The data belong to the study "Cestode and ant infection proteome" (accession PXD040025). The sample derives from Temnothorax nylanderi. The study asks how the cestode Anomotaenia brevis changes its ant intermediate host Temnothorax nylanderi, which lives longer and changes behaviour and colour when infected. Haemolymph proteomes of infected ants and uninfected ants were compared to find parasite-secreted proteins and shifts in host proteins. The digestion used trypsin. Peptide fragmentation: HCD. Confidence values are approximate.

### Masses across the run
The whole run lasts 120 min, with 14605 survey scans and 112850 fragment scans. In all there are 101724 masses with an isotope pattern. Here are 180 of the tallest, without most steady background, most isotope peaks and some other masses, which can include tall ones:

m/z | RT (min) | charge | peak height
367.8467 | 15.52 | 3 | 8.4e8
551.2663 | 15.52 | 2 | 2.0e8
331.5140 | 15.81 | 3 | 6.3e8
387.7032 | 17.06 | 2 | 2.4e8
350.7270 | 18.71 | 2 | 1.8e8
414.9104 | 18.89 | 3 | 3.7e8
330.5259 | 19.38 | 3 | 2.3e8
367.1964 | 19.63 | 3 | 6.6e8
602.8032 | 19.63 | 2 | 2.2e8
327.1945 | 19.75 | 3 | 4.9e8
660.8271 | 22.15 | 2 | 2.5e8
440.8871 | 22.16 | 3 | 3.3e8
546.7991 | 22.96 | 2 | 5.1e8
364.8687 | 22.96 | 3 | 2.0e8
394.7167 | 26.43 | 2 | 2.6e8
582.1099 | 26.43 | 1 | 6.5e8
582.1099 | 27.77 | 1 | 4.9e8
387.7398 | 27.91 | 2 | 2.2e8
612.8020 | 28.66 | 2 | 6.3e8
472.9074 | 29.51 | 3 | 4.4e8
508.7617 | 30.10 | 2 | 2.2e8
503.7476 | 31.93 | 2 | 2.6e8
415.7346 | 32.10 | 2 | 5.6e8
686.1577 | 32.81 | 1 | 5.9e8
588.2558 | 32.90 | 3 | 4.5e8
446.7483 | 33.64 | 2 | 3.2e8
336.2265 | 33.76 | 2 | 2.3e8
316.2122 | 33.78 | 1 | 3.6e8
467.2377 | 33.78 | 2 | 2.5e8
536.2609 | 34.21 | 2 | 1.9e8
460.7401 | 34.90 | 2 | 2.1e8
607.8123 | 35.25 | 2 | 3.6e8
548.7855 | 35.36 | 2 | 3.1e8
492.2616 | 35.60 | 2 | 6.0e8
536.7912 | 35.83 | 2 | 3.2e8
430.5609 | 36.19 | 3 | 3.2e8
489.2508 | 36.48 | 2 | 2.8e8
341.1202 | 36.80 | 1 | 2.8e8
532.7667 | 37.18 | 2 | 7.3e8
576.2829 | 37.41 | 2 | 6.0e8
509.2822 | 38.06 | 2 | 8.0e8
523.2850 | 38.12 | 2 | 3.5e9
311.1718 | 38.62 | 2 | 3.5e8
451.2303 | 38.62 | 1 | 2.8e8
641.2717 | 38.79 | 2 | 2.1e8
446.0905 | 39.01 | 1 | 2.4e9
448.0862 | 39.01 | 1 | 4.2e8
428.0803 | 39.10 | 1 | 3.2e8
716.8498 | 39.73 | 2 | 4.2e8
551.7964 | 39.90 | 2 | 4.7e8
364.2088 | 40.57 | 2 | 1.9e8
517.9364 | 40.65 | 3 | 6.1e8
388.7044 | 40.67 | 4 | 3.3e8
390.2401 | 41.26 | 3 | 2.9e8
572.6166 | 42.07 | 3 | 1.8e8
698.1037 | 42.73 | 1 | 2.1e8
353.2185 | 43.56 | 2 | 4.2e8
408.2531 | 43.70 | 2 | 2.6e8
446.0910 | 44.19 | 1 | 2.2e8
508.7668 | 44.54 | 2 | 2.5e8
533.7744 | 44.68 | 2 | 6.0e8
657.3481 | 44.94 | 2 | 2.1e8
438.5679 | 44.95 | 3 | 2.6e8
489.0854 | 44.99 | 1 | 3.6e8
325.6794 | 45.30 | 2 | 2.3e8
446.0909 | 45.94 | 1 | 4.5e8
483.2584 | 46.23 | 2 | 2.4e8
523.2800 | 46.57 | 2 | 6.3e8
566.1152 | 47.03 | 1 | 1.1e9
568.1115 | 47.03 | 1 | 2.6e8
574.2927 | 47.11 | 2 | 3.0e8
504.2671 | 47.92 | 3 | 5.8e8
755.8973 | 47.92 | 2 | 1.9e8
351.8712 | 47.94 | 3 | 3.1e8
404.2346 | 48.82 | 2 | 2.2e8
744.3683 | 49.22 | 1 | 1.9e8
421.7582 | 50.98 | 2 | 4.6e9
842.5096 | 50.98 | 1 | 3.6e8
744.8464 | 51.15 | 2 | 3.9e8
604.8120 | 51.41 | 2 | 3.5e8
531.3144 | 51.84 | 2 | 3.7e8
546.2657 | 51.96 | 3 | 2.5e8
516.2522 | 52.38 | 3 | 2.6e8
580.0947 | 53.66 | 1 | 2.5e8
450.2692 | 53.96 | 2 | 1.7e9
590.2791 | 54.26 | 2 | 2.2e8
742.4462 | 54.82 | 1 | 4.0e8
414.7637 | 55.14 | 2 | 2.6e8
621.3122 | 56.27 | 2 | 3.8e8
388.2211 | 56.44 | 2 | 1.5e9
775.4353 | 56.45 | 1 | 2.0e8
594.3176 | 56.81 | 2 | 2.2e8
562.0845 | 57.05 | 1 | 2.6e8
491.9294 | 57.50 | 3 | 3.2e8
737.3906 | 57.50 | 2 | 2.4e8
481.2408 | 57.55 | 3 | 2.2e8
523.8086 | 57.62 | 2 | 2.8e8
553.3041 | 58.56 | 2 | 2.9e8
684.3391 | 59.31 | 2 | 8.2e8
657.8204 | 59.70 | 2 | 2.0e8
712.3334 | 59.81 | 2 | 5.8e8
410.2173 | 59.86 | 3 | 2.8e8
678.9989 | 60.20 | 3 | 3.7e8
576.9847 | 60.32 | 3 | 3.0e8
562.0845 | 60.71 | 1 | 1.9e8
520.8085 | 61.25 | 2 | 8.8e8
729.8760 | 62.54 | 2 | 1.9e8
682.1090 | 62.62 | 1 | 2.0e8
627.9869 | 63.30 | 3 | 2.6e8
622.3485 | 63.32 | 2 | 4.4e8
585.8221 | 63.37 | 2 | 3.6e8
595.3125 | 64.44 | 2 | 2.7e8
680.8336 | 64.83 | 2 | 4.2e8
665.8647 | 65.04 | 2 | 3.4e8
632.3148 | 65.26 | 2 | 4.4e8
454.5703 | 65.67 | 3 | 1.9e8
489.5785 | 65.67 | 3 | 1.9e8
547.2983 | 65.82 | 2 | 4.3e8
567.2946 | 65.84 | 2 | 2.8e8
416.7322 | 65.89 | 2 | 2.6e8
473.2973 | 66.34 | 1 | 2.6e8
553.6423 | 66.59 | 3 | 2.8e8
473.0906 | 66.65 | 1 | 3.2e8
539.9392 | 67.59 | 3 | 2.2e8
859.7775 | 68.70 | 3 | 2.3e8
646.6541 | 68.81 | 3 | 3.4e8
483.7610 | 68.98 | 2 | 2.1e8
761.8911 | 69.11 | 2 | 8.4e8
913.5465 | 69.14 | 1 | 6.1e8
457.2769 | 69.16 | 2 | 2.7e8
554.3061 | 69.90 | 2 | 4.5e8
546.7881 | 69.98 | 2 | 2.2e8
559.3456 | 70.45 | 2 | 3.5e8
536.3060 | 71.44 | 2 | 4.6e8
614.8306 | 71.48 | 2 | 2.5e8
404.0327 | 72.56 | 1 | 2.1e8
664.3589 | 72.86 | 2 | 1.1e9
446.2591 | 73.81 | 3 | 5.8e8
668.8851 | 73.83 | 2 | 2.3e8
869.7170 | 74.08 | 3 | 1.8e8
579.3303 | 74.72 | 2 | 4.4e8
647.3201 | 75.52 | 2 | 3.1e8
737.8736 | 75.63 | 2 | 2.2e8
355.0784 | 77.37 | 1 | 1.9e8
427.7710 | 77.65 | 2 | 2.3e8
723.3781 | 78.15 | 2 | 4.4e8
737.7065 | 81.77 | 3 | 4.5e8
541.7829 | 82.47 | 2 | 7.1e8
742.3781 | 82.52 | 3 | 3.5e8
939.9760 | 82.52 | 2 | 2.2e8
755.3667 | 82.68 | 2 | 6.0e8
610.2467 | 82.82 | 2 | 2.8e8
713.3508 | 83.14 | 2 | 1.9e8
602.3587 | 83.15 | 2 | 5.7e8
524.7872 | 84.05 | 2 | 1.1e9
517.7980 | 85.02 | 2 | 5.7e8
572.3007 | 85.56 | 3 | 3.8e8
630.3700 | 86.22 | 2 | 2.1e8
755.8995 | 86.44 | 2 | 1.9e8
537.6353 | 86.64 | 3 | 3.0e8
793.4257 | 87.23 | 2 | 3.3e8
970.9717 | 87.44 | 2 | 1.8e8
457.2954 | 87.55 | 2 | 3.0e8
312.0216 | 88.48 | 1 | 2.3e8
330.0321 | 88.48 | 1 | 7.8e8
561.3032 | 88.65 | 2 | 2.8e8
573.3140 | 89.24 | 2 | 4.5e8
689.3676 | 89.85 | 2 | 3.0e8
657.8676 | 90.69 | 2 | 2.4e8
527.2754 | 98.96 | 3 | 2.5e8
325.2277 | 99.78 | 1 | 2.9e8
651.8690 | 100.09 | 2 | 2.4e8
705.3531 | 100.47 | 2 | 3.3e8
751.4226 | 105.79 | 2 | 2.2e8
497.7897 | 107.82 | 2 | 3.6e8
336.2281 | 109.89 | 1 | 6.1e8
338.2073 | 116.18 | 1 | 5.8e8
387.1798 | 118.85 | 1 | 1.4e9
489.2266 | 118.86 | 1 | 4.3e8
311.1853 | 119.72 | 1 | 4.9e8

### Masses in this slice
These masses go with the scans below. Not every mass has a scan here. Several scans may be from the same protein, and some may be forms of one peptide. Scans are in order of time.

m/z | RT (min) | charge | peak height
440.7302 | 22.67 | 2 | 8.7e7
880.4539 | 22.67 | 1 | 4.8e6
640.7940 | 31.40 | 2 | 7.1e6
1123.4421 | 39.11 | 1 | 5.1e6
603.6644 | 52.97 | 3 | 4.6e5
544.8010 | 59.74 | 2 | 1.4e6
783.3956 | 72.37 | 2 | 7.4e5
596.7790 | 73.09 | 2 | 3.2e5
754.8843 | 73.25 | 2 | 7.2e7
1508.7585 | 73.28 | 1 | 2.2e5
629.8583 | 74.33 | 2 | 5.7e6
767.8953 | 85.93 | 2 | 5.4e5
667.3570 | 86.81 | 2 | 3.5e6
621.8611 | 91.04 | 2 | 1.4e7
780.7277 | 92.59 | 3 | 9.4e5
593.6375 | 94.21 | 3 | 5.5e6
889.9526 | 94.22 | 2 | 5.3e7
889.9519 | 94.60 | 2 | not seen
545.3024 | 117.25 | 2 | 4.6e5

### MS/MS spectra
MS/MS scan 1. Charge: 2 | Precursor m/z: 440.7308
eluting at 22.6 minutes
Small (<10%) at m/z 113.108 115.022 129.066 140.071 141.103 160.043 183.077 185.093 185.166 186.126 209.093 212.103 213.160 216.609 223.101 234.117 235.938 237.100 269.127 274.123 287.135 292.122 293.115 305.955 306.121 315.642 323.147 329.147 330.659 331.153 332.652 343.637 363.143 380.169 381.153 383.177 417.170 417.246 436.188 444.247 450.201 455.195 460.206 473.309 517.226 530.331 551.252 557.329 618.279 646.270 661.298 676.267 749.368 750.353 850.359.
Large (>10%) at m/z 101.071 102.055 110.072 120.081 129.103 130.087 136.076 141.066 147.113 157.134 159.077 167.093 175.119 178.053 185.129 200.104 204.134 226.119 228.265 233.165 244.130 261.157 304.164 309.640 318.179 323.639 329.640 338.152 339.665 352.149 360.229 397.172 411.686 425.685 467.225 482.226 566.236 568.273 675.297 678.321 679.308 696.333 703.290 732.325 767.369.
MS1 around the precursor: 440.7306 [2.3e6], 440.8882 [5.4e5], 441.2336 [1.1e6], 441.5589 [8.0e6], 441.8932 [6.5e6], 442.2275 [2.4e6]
Assignment: LAQTYER [99%]
Fragment matches:
101.07  Q immonium
102.06  E immonium
136.08  Y immonium
157.13  a2+
175.12  y1+
185.13  b2+
287.14  y2-NH3+
304.16  y2+
339.67  y5-H2O++
450.20  y3-NH3+
467.23  y3+
551.25  y4-NH3+
568.27  y4+
678.32  y5-H2O+
679.31  y5-NH3+
696.33  y5+
767.37  y6+

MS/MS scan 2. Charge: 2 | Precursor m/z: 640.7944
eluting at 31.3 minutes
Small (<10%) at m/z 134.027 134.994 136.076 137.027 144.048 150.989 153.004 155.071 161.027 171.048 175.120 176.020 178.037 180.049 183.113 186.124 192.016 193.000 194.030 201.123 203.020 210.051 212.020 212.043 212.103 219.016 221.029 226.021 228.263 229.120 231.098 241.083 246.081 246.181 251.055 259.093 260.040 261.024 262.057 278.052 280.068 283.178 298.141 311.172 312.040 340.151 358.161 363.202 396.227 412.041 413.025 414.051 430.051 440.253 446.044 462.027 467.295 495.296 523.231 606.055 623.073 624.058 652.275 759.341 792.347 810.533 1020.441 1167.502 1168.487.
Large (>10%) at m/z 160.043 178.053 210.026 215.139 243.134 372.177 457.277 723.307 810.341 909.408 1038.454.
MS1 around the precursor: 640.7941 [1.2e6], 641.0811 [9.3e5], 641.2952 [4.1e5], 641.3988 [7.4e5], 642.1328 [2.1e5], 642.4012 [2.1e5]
Assignment: LEEVSAEC[+57.0215]STR [99%]
Fragment matches:
175.12  y1+
215.14  a2+
243.13  b2+
340.15  int. EEV-H2O
358.16  int. EEV
363.20  y3+
372.18  b3+
523.23  y4+
652.28  y5+
723.31  y6+
810.34  y7+
909.41  y8+
1020.44  y9-H2O+
1038.45  y9+
1167.50  y10+

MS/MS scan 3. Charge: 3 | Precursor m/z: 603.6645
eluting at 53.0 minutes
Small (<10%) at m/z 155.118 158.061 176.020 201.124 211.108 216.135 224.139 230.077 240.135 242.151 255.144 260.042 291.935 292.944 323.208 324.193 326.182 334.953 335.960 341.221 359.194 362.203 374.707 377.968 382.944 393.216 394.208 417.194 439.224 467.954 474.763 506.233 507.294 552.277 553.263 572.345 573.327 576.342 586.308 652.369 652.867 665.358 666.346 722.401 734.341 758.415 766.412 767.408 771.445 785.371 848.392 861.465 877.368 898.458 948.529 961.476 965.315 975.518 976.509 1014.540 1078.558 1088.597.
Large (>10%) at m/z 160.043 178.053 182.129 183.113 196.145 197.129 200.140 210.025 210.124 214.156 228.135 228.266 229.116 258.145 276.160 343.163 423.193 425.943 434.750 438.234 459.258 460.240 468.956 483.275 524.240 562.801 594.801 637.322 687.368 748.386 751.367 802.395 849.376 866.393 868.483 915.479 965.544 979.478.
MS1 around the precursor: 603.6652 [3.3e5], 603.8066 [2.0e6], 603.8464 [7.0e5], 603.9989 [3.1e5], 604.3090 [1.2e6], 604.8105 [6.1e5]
Assignment: FKTESKLNLGDTLSQK [90%]
Fragment matches:
258.15  y2-NH3+
362.20  y3+
474.76  b8++
576.34  y5+
652.37  y12++
652.87  y12++ 13C
748.39  y7+
758.42  y14-H2O++
767.41  y14++
861.47  y8+
948.53  b8+
975.52  y9+
1088.60  y10+
Probable co-eluting peptide: QVLDNLTM[+15.9949]EK/2 at m/z 603.81, with b2+ 228.14, b3+ 341.22, y3+ 423.19, y4+ 524.24, y5+ 637.32, y6+ 751.37, y7+ 866.39, y8+ 979.48

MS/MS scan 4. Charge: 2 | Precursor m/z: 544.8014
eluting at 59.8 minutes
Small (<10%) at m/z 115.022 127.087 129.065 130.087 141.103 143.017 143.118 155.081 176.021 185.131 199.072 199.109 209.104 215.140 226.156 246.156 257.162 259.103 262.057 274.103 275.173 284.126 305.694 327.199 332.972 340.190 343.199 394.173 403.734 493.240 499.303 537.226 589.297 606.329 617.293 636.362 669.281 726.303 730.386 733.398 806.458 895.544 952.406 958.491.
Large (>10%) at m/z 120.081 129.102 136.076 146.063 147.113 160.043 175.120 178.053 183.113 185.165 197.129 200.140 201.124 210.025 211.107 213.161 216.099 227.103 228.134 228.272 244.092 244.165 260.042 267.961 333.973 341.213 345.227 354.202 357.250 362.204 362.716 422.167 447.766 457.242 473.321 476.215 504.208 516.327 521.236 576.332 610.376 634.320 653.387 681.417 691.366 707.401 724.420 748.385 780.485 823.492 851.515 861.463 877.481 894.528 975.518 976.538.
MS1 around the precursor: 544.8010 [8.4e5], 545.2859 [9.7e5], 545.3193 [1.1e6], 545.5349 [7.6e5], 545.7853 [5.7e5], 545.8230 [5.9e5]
Compared with scan 3, the neutral mass is about 720.38 Da lighter. Shared peaks include that scan's y3+, y5+, y7+, y8+ and y9+.
Assignment: LNLGDTLSQK [99%]
Fragment matches:
129.10  y1-H2O+
130.09  y1-NH3+
147.11  y1+
200.14  a2+
211.11  b2-NH3+
228.13  b2+
257.16  y2-H2O+
274.10  int. GDT
275.17  y2+
341.21  b3+
362.20  y3+
576.33  y5+
691.37  y6+
730.39  y7-H2O+
748.39  y7+
861.46  y8+
958.49  y9-NH3+
975.52  y9+

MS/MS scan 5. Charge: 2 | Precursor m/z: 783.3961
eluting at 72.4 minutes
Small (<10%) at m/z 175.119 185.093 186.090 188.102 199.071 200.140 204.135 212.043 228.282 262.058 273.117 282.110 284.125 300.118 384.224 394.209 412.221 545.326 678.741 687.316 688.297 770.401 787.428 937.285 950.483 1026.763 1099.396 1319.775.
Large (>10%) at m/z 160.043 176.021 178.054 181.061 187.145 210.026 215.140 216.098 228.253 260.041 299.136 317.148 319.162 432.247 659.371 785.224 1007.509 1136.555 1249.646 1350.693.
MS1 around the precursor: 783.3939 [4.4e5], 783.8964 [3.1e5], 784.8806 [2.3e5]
Assignment: SQTLEGYQNLIDK[+57.0215] [50%]; alternatively SQTLEGYQNLID[+57.0215]K [25%]
Fragment matches, taking the likeliest candidate:
187.15  int. TL-CO
188.10  a2+
199.07  b2-NH3+
204.14  y1+
215.14  int. TL
216.10  b2+
299.14  b3-H2O+
300.12  b3-NH3+
317.15  b3+
319.16  y2+
412.22  b4-H2O+
432.25  y3+
545.33  y4+
659.37  y5+
770.40  y6-NH3+
787.43  y6+
950.48  y7+
1007.51  y8+
1136.56  y9+
1249.65  y10+
1350.69  y11+

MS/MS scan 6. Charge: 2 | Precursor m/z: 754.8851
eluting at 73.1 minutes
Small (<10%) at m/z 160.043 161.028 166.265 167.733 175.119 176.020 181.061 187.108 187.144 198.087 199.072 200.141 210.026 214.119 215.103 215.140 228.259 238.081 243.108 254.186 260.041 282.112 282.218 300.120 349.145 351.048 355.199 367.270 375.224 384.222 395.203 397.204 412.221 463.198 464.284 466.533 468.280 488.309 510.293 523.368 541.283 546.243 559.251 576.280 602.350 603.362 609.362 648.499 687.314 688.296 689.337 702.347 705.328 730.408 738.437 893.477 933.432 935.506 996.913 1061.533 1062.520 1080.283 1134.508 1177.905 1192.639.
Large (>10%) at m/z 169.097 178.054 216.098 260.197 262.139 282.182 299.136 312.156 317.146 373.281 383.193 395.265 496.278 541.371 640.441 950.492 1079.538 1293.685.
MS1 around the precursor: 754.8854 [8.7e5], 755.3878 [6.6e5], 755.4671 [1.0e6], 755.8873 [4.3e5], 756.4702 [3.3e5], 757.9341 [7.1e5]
Assignment: SQTLEGYQNLIDK [99%]
Fragment matches:
198.09  b2-H2O+
199.07  b2-NH3+
216.10  b2+
262.14  y2+
299.14  b3-H2O+
300.12  b3-NH3+
317.15  b3+
375.22  y3+
412.22  b4-H2O+
463.20  int. GYQN
488.31  y4+
602.35  y5+
730.41  y6+
893.48  y7+
950.49  y8+
1061.53  y9-H2O+
1062.52  y9-NH3+
1079.54  y9+
1192.64  y10+
1293.69  y11+

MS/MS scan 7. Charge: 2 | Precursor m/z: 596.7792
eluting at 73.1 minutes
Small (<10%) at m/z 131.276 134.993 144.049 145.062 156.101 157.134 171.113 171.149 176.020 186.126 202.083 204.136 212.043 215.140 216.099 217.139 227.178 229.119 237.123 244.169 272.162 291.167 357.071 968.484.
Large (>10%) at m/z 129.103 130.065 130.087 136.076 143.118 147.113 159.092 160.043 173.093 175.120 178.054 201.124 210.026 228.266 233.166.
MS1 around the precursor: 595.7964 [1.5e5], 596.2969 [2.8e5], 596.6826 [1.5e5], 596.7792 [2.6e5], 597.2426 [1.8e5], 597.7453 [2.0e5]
Assignment: unassigned

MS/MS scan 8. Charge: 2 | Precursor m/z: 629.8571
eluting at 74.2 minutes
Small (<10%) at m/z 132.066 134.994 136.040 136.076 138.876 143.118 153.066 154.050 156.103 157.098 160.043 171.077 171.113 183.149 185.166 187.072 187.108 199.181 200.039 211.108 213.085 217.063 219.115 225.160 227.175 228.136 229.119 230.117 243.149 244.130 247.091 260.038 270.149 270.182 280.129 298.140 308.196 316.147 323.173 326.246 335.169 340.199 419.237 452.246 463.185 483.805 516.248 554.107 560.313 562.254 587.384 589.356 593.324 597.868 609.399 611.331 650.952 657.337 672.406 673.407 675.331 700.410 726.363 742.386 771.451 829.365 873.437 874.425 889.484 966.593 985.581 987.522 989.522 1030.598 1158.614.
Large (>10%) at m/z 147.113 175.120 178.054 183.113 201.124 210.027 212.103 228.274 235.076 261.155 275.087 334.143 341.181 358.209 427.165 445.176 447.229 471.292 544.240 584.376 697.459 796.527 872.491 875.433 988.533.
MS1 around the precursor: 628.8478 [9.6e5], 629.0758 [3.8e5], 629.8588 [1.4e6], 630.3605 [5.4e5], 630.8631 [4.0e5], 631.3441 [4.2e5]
Assignment: EVSM[+15.9949]VIILPNK [99%]
Fragment matches:
147.11  y1+
187.11  int. VS
199.18  int. II-CO
201.12  a2+
211.11  b2-H2O+
212.10  int. PN
217.06  int. SM[+15.9949]-H2O
227.18  int. II
229.12  b2+
235.08  int. SM[+15.9949]
244.13  y2-NH3+
261.16  y2+
298.14  b3-H2O+
316.15  b3+
326.25  int. VII
334.14  int. VSM[+15.9949]
340.20  y3-H2O+
341.18  y3-NH3+
358.21  y3+
445.18  b4-H2O+
447.23  int. SM[+15.9949]VI
463.19  b4+
471.29  y4+
544.24  b5-H2O+
562.25  b5+
584.38  y5+
675.33  b6+
697.46  y6+
796.53  y7+
966.59  y9-CH4SO+
1030.60  y9+

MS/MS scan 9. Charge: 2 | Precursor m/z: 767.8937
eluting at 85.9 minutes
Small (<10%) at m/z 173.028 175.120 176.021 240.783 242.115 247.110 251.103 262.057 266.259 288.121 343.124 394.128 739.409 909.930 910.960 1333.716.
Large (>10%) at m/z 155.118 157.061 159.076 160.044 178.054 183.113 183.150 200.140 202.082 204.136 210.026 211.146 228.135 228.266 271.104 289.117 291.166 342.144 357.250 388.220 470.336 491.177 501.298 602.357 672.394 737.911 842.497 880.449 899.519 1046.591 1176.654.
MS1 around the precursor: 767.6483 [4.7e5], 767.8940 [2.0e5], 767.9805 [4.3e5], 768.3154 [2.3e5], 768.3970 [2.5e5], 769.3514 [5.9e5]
Assignment: SNSAEFGGISDIPLK [99%]
Fragment matches:
202.08  b2+
228.14  int. GGI
271.10  b3-H2O+
288.12  int. SAE
289.12  b3+
342.14  b4-H2O+
343.12  b4-NH3+
357.25  y3+
470.34  y4+
672.39  y6+
842.50  y8+
899.52  y9+
1046.59  y10+
1333.72  y13+

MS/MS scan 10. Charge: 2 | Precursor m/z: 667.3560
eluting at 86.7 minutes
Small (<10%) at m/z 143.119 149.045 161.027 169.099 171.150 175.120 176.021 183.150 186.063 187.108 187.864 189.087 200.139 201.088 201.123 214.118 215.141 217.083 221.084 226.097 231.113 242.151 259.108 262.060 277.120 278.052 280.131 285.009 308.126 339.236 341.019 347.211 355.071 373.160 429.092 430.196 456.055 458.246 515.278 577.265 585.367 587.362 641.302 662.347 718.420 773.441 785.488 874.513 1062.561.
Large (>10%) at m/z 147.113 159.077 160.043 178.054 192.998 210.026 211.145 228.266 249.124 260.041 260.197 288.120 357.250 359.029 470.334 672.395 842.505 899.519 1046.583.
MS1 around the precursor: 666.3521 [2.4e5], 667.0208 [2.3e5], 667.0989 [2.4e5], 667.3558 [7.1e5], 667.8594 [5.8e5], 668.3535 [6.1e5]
Compared with scan 9, this peptide measures about 201.08 Da lighter. Recurring here: that scan's y3+, y4+, y6+, y8+, y9+ and y10+.
Assignment: SAEFGGISDIPLK [99%]
Fragment matches:
147.11  y1+
159.08  b2+
183.15  int. IP-CO
201.09  int. AE
201.12  int. IS
211.15  int. IP
249.12  int. EF-CO
259.11  int. EF-H2O
260.20  y2+
277.12  int. EF
288.12  b3+
357.25  y3+
470.33  y4+
585.37  y5+
672.40  y6+
842.51  y8+
899.52  y9+
1046.58  y10+

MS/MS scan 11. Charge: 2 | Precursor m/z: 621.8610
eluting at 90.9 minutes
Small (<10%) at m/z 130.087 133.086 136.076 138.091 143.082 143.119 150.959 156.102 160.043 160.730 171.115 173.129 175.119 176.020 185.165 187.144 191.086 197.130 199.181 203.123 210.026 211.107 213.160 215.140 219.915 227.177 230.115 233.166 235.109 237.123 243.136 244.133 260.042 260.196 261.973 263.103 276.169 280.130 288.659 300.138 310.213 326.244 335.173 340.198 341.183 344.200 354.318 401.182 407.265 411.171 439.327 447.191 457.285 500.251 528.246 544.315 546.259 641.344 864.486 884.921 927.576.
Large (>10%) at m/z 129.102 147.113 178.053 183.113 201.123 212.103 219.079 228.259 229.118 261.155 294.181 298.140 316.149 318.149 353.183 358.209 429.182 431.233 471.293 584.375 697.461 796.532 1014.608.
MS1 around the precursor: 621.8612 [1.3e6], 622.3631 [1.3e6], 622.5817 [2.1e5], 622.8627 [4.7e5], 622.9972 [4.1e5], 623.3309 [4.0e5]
Compared with scan 8, the neutral mass is about 15.99 Da lighter. The peaks in common include scan 8's b3+, y1+, y2+, y3+, y4+, y5+, y6+ and y7+. Moved by the same mass: scan 8's b4+ to 447.19, b5+ to 546.26, y9+ to 1014.61.
Assignment: EVSMVIILPNK [99%]
Fragment matches:
129.10  y1-H2O+
130.09  y1-NH3+
147.11  y1+
185.17  int. VI-CO
191.09  int. SM-CO
199.18  int. II-CO
201.12  a2+
211.11  b2-H2O+
212.10  int. PN
213.16  int. VI
219.08  int. SM
227.18  int. II
229.12  b2+
261.16  y2+
298.14  b3-H2O+
300.14  int. VSM-H2O
316.15  b3+
318.15  int. VSM
326.24  int. VII
340.20  y3-H2O+
341.18  y3-NH3+
344.20  int. MVI
358.21  y3+
429.18  b4-H2O+
431.23  int. SMVI
439.33  int. VIIL
447.19  b4+
457.29  int. MVII
471.29  y4+
528.25  b5-H2O+
546.26  b5+
584.38  y5+
697.46  y6+
796.53  y7+
927.58  y8+
1014.61  y9+

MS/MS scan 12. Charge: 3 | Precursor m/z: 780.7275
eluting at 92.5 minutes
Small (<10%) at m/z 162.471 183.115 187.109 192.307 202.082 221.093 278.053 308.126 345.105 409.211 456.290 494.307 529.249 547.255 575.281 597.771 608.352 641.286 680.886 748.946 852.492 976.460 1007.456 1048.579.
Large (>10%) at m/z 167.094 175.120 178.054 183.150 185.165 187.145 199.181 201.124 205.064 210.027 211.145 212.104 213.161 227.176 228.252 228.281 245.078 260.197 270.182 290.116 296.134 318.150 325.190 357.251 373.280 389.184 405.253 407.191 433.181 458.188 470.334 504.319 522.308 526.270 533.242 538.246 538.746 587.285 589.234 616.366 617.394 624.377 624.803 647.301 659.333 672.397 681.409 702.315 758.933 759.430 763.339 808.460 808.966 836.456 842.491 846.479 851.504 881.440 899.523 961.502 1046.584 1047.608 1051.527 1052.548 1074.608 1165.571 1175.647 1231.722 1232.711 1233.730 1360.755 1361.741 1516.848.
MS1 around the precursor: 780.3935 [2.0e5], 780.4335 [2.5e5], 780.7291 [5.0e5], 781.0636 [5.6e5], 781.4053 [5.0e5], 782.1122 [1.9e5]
Assignment: M[+15.9949]GLDKPFSNSAEFGGISDIPLK via the M+1 peak [98%]
Fragment matches:
205.06  b2+
260.20  y2+
318.15  b3+
357.25  y3+
433.18  b4+
470.33  y4+
538.25  b10-H2O++
538.75  b10-NH3++
547.26  b10++
641.29  b6-NH3+
647.30  b12++
672.40  y6+
842.49  y8+
881.44  y17-NH3++
899.52  y9+
1046.58  y10+
1175.65  y11+

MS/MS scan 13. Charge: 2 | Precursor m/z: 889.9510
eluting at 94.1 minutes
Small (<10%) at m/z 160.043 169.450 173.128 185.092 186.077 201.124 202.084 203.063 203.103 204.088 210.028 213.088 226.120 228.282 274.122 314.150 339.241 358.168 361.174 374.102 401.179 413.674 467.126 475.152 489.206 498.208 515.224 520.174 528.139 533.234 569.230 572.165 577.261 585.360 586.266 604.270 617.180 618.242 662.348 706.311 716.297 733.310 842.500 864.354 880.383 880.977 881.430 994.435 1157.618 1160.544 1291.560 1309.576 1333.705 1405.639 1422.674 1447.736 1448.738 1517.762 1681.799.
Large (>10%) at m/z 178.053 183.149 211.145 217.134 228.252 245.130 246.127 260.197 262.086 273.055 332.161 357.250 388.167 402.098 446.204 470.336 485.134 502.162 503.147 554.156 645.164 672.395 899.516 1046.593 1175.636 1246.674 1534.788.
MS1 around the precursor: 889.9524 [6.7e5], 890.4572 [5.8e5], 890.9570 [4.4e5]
Compared with scan 9, this peptide measures about 244.11 Da heavier. Shared peaks include scan 9's y3+, y4+, y6+, y8+, y9+, y10+ and y13+. Moved by the same mass: scan 9's b2+ to 446.20 (b4+ here), b3+ to 533.23 (b5+ here).
Assignment: PFSNSAEFGGISDIPLK [99%]
Fragment matches:
173.13  int. IS-CO
183.15  int. IP-CO
201.12  int. IS
202.08  int. SN
211.15  int. IP
217.13  a2+
245.13  b2+
260.20  y2+
314.15  b3-H2O+
332.16  b3+
339.24  y3-H2O+
357.25  y3+
446.20  b4+
470.34  y4+
515.22  b5-H2O+
533.23  b5+
585.36  y5+
586.27  b6-H2O+
604.27  b6+
672.40  y6+
716.30  b7-NH3+
733.31  b7+
842.50  y8+
880.38  b8+
881.43  precursor-NH3++
899.52  y9+
994.44  b10+
1046.59  y10+
1157.62  y11-H2O+
1175.64  y11+
1246.67  y12+
1291.56  b13-H2O+
1309.58  b13+
1333.71  y13+
1405.64  b14-NH3+
1422.67  b14+
1447.74  y14+
1448.74  y14+ 13C
1517.76  y15-NH3+
1534.79  y15+

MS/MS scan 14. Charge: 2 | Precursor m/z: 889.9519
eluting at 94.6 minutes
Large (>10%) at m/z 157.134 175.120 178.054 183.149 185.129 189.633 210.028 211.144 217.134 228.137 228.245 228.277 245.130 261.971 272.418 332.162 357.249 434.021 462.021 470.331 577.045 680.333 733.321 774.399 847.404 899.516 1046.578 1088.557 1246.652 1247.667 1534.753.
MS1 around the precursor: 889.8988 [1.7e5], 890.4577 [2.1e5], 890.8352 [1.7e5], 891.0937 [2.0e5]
Same precursor as scan 13. Shared peaks include that scan's b2+, b3+, b7+, y3+, y4+, y9+, y10+ and y12+.
Assignment: PFSNSAEFGGISDIPLK [90%]
Fragment matches:
217.13  a2+
245.13  b2+
332.16  b3+
357.25  y3+
470.33  y4+
733.32  b7+
899.52  y9+
1046.58  y10+
1246.65  y12+
1534.75  y15+

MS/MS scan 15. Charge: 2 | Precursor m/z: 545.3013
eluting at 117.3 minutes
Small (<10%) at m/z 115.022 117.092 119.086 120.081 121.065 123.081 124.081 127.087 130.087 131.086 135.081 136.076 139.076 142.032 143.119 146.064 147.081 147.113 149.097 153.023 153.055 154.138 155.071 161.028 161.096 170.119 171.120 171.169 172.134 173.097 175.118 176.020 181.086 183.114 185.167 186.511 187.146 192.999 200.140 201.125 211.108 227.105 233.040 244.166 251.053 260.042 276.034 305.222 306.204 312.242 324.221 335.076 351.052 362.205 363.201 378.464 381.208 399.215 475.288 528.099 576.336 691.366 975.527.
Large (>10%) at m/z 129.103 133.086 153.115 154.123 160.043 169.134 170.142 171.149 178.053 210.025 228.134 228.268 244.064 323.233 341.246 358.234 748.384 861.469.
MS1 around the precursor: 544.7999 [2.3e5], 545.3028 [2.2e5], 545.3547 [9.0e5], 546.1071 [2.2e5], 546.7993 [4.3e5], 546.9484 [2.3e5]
Assignment: LNLGDTLSQK via the M+1 peak [99%]
Fragment matches:
129.10  y1-H2O+
130.09  y1-NH3+
147.11  y1+
200.14  a2+
211.11  b2-NH3+
228.13  b2+
362.21  y3+
475.29  y4+
576.34  y5+
691.37  y6+
748.38  y7+
861.47  y8+

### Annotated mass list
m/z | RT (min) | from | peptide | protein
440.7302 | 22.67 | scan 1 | LAQTYER | Serpin B10 (A0A4S2KG09)
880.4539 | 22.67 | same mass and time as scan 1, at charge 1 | LAQTYER | Serpin B10 (A0A4S2KG09)
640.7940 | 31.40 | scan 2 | LEEVSAEC[+57.0215]STR | Serpin B10 (A0A4S2KG09)
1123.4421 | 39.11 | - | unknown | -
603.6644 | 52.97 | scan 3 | FKTESKLNLGDTLSQK | Serpin B10 (A0A4S2KG09)
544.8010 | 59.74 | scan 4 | LNLGDTLSQK | Serpin B10 (A0A4S2KG09)
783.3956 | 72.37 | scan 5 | SQTLEGYQNLIDK[+57.0215] (only a guess) | Serpin B10 (A0A4S2KG09), if the peptide is right
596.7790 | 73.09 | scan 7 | unknown | -
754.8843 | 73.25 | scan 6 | SQTLEGYQNLIDK | Serpin B10 (A0A4S2KG09)
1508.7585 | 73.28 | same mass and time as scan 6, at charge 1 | SQTLEGYQNLIDK | Serpin B10 (A0A4S2KG09)
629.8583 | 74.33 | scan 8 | EVSM[+15.9949]VIILPNK | Serpin B10 (A0A4S2KG09)
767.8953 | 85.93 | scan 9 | SNSAEFGGISDIPLK | Serpin B10 (A0A4S2KG09)
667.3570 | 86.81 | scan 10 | SAEFGGISDIPLK | Serpin B10 (A0A4S2KG09)
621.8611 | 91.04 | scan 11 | EVSMVIILPNK | Serpin B10 (A0A4S2KG09)
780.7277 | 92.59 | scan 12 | M[+15.9949]GLDKPFSNSAEFGGISDIPLK via the M+1 peak | Serpin B10 (A0A4S2KG09)
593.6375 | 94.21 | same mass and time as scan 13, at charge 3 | PFSNSAEFGGISDIPLK | Serpin B10 (A0A4S2KG09)
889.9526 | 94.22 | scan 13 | PFSNSAEFGGISDIPLK | Serpin B10 (A0A4S2KG09)
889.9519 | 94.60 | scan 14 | PFSNSAEFGGISDIPLK | Serpin B10 (A0A4S2KG09)
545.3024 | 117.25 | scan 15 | LNLGDTLSQK via the M+1 peak | Serpin B10 (A0A4S2KG09)

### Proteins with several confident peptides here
- Scans 1, 2, 3, 4, 6, 8, 9, 10, 11, 12, 13, 14 and 15: 10 peptides of Serpin B10 (DBV15_04520, A0A4S2KG09, Temnothorax longispinosus). These scans cover residues 250-260, 271-288, 297-334 and 628-640 of its 693 residues. Scan 5 may belong here too.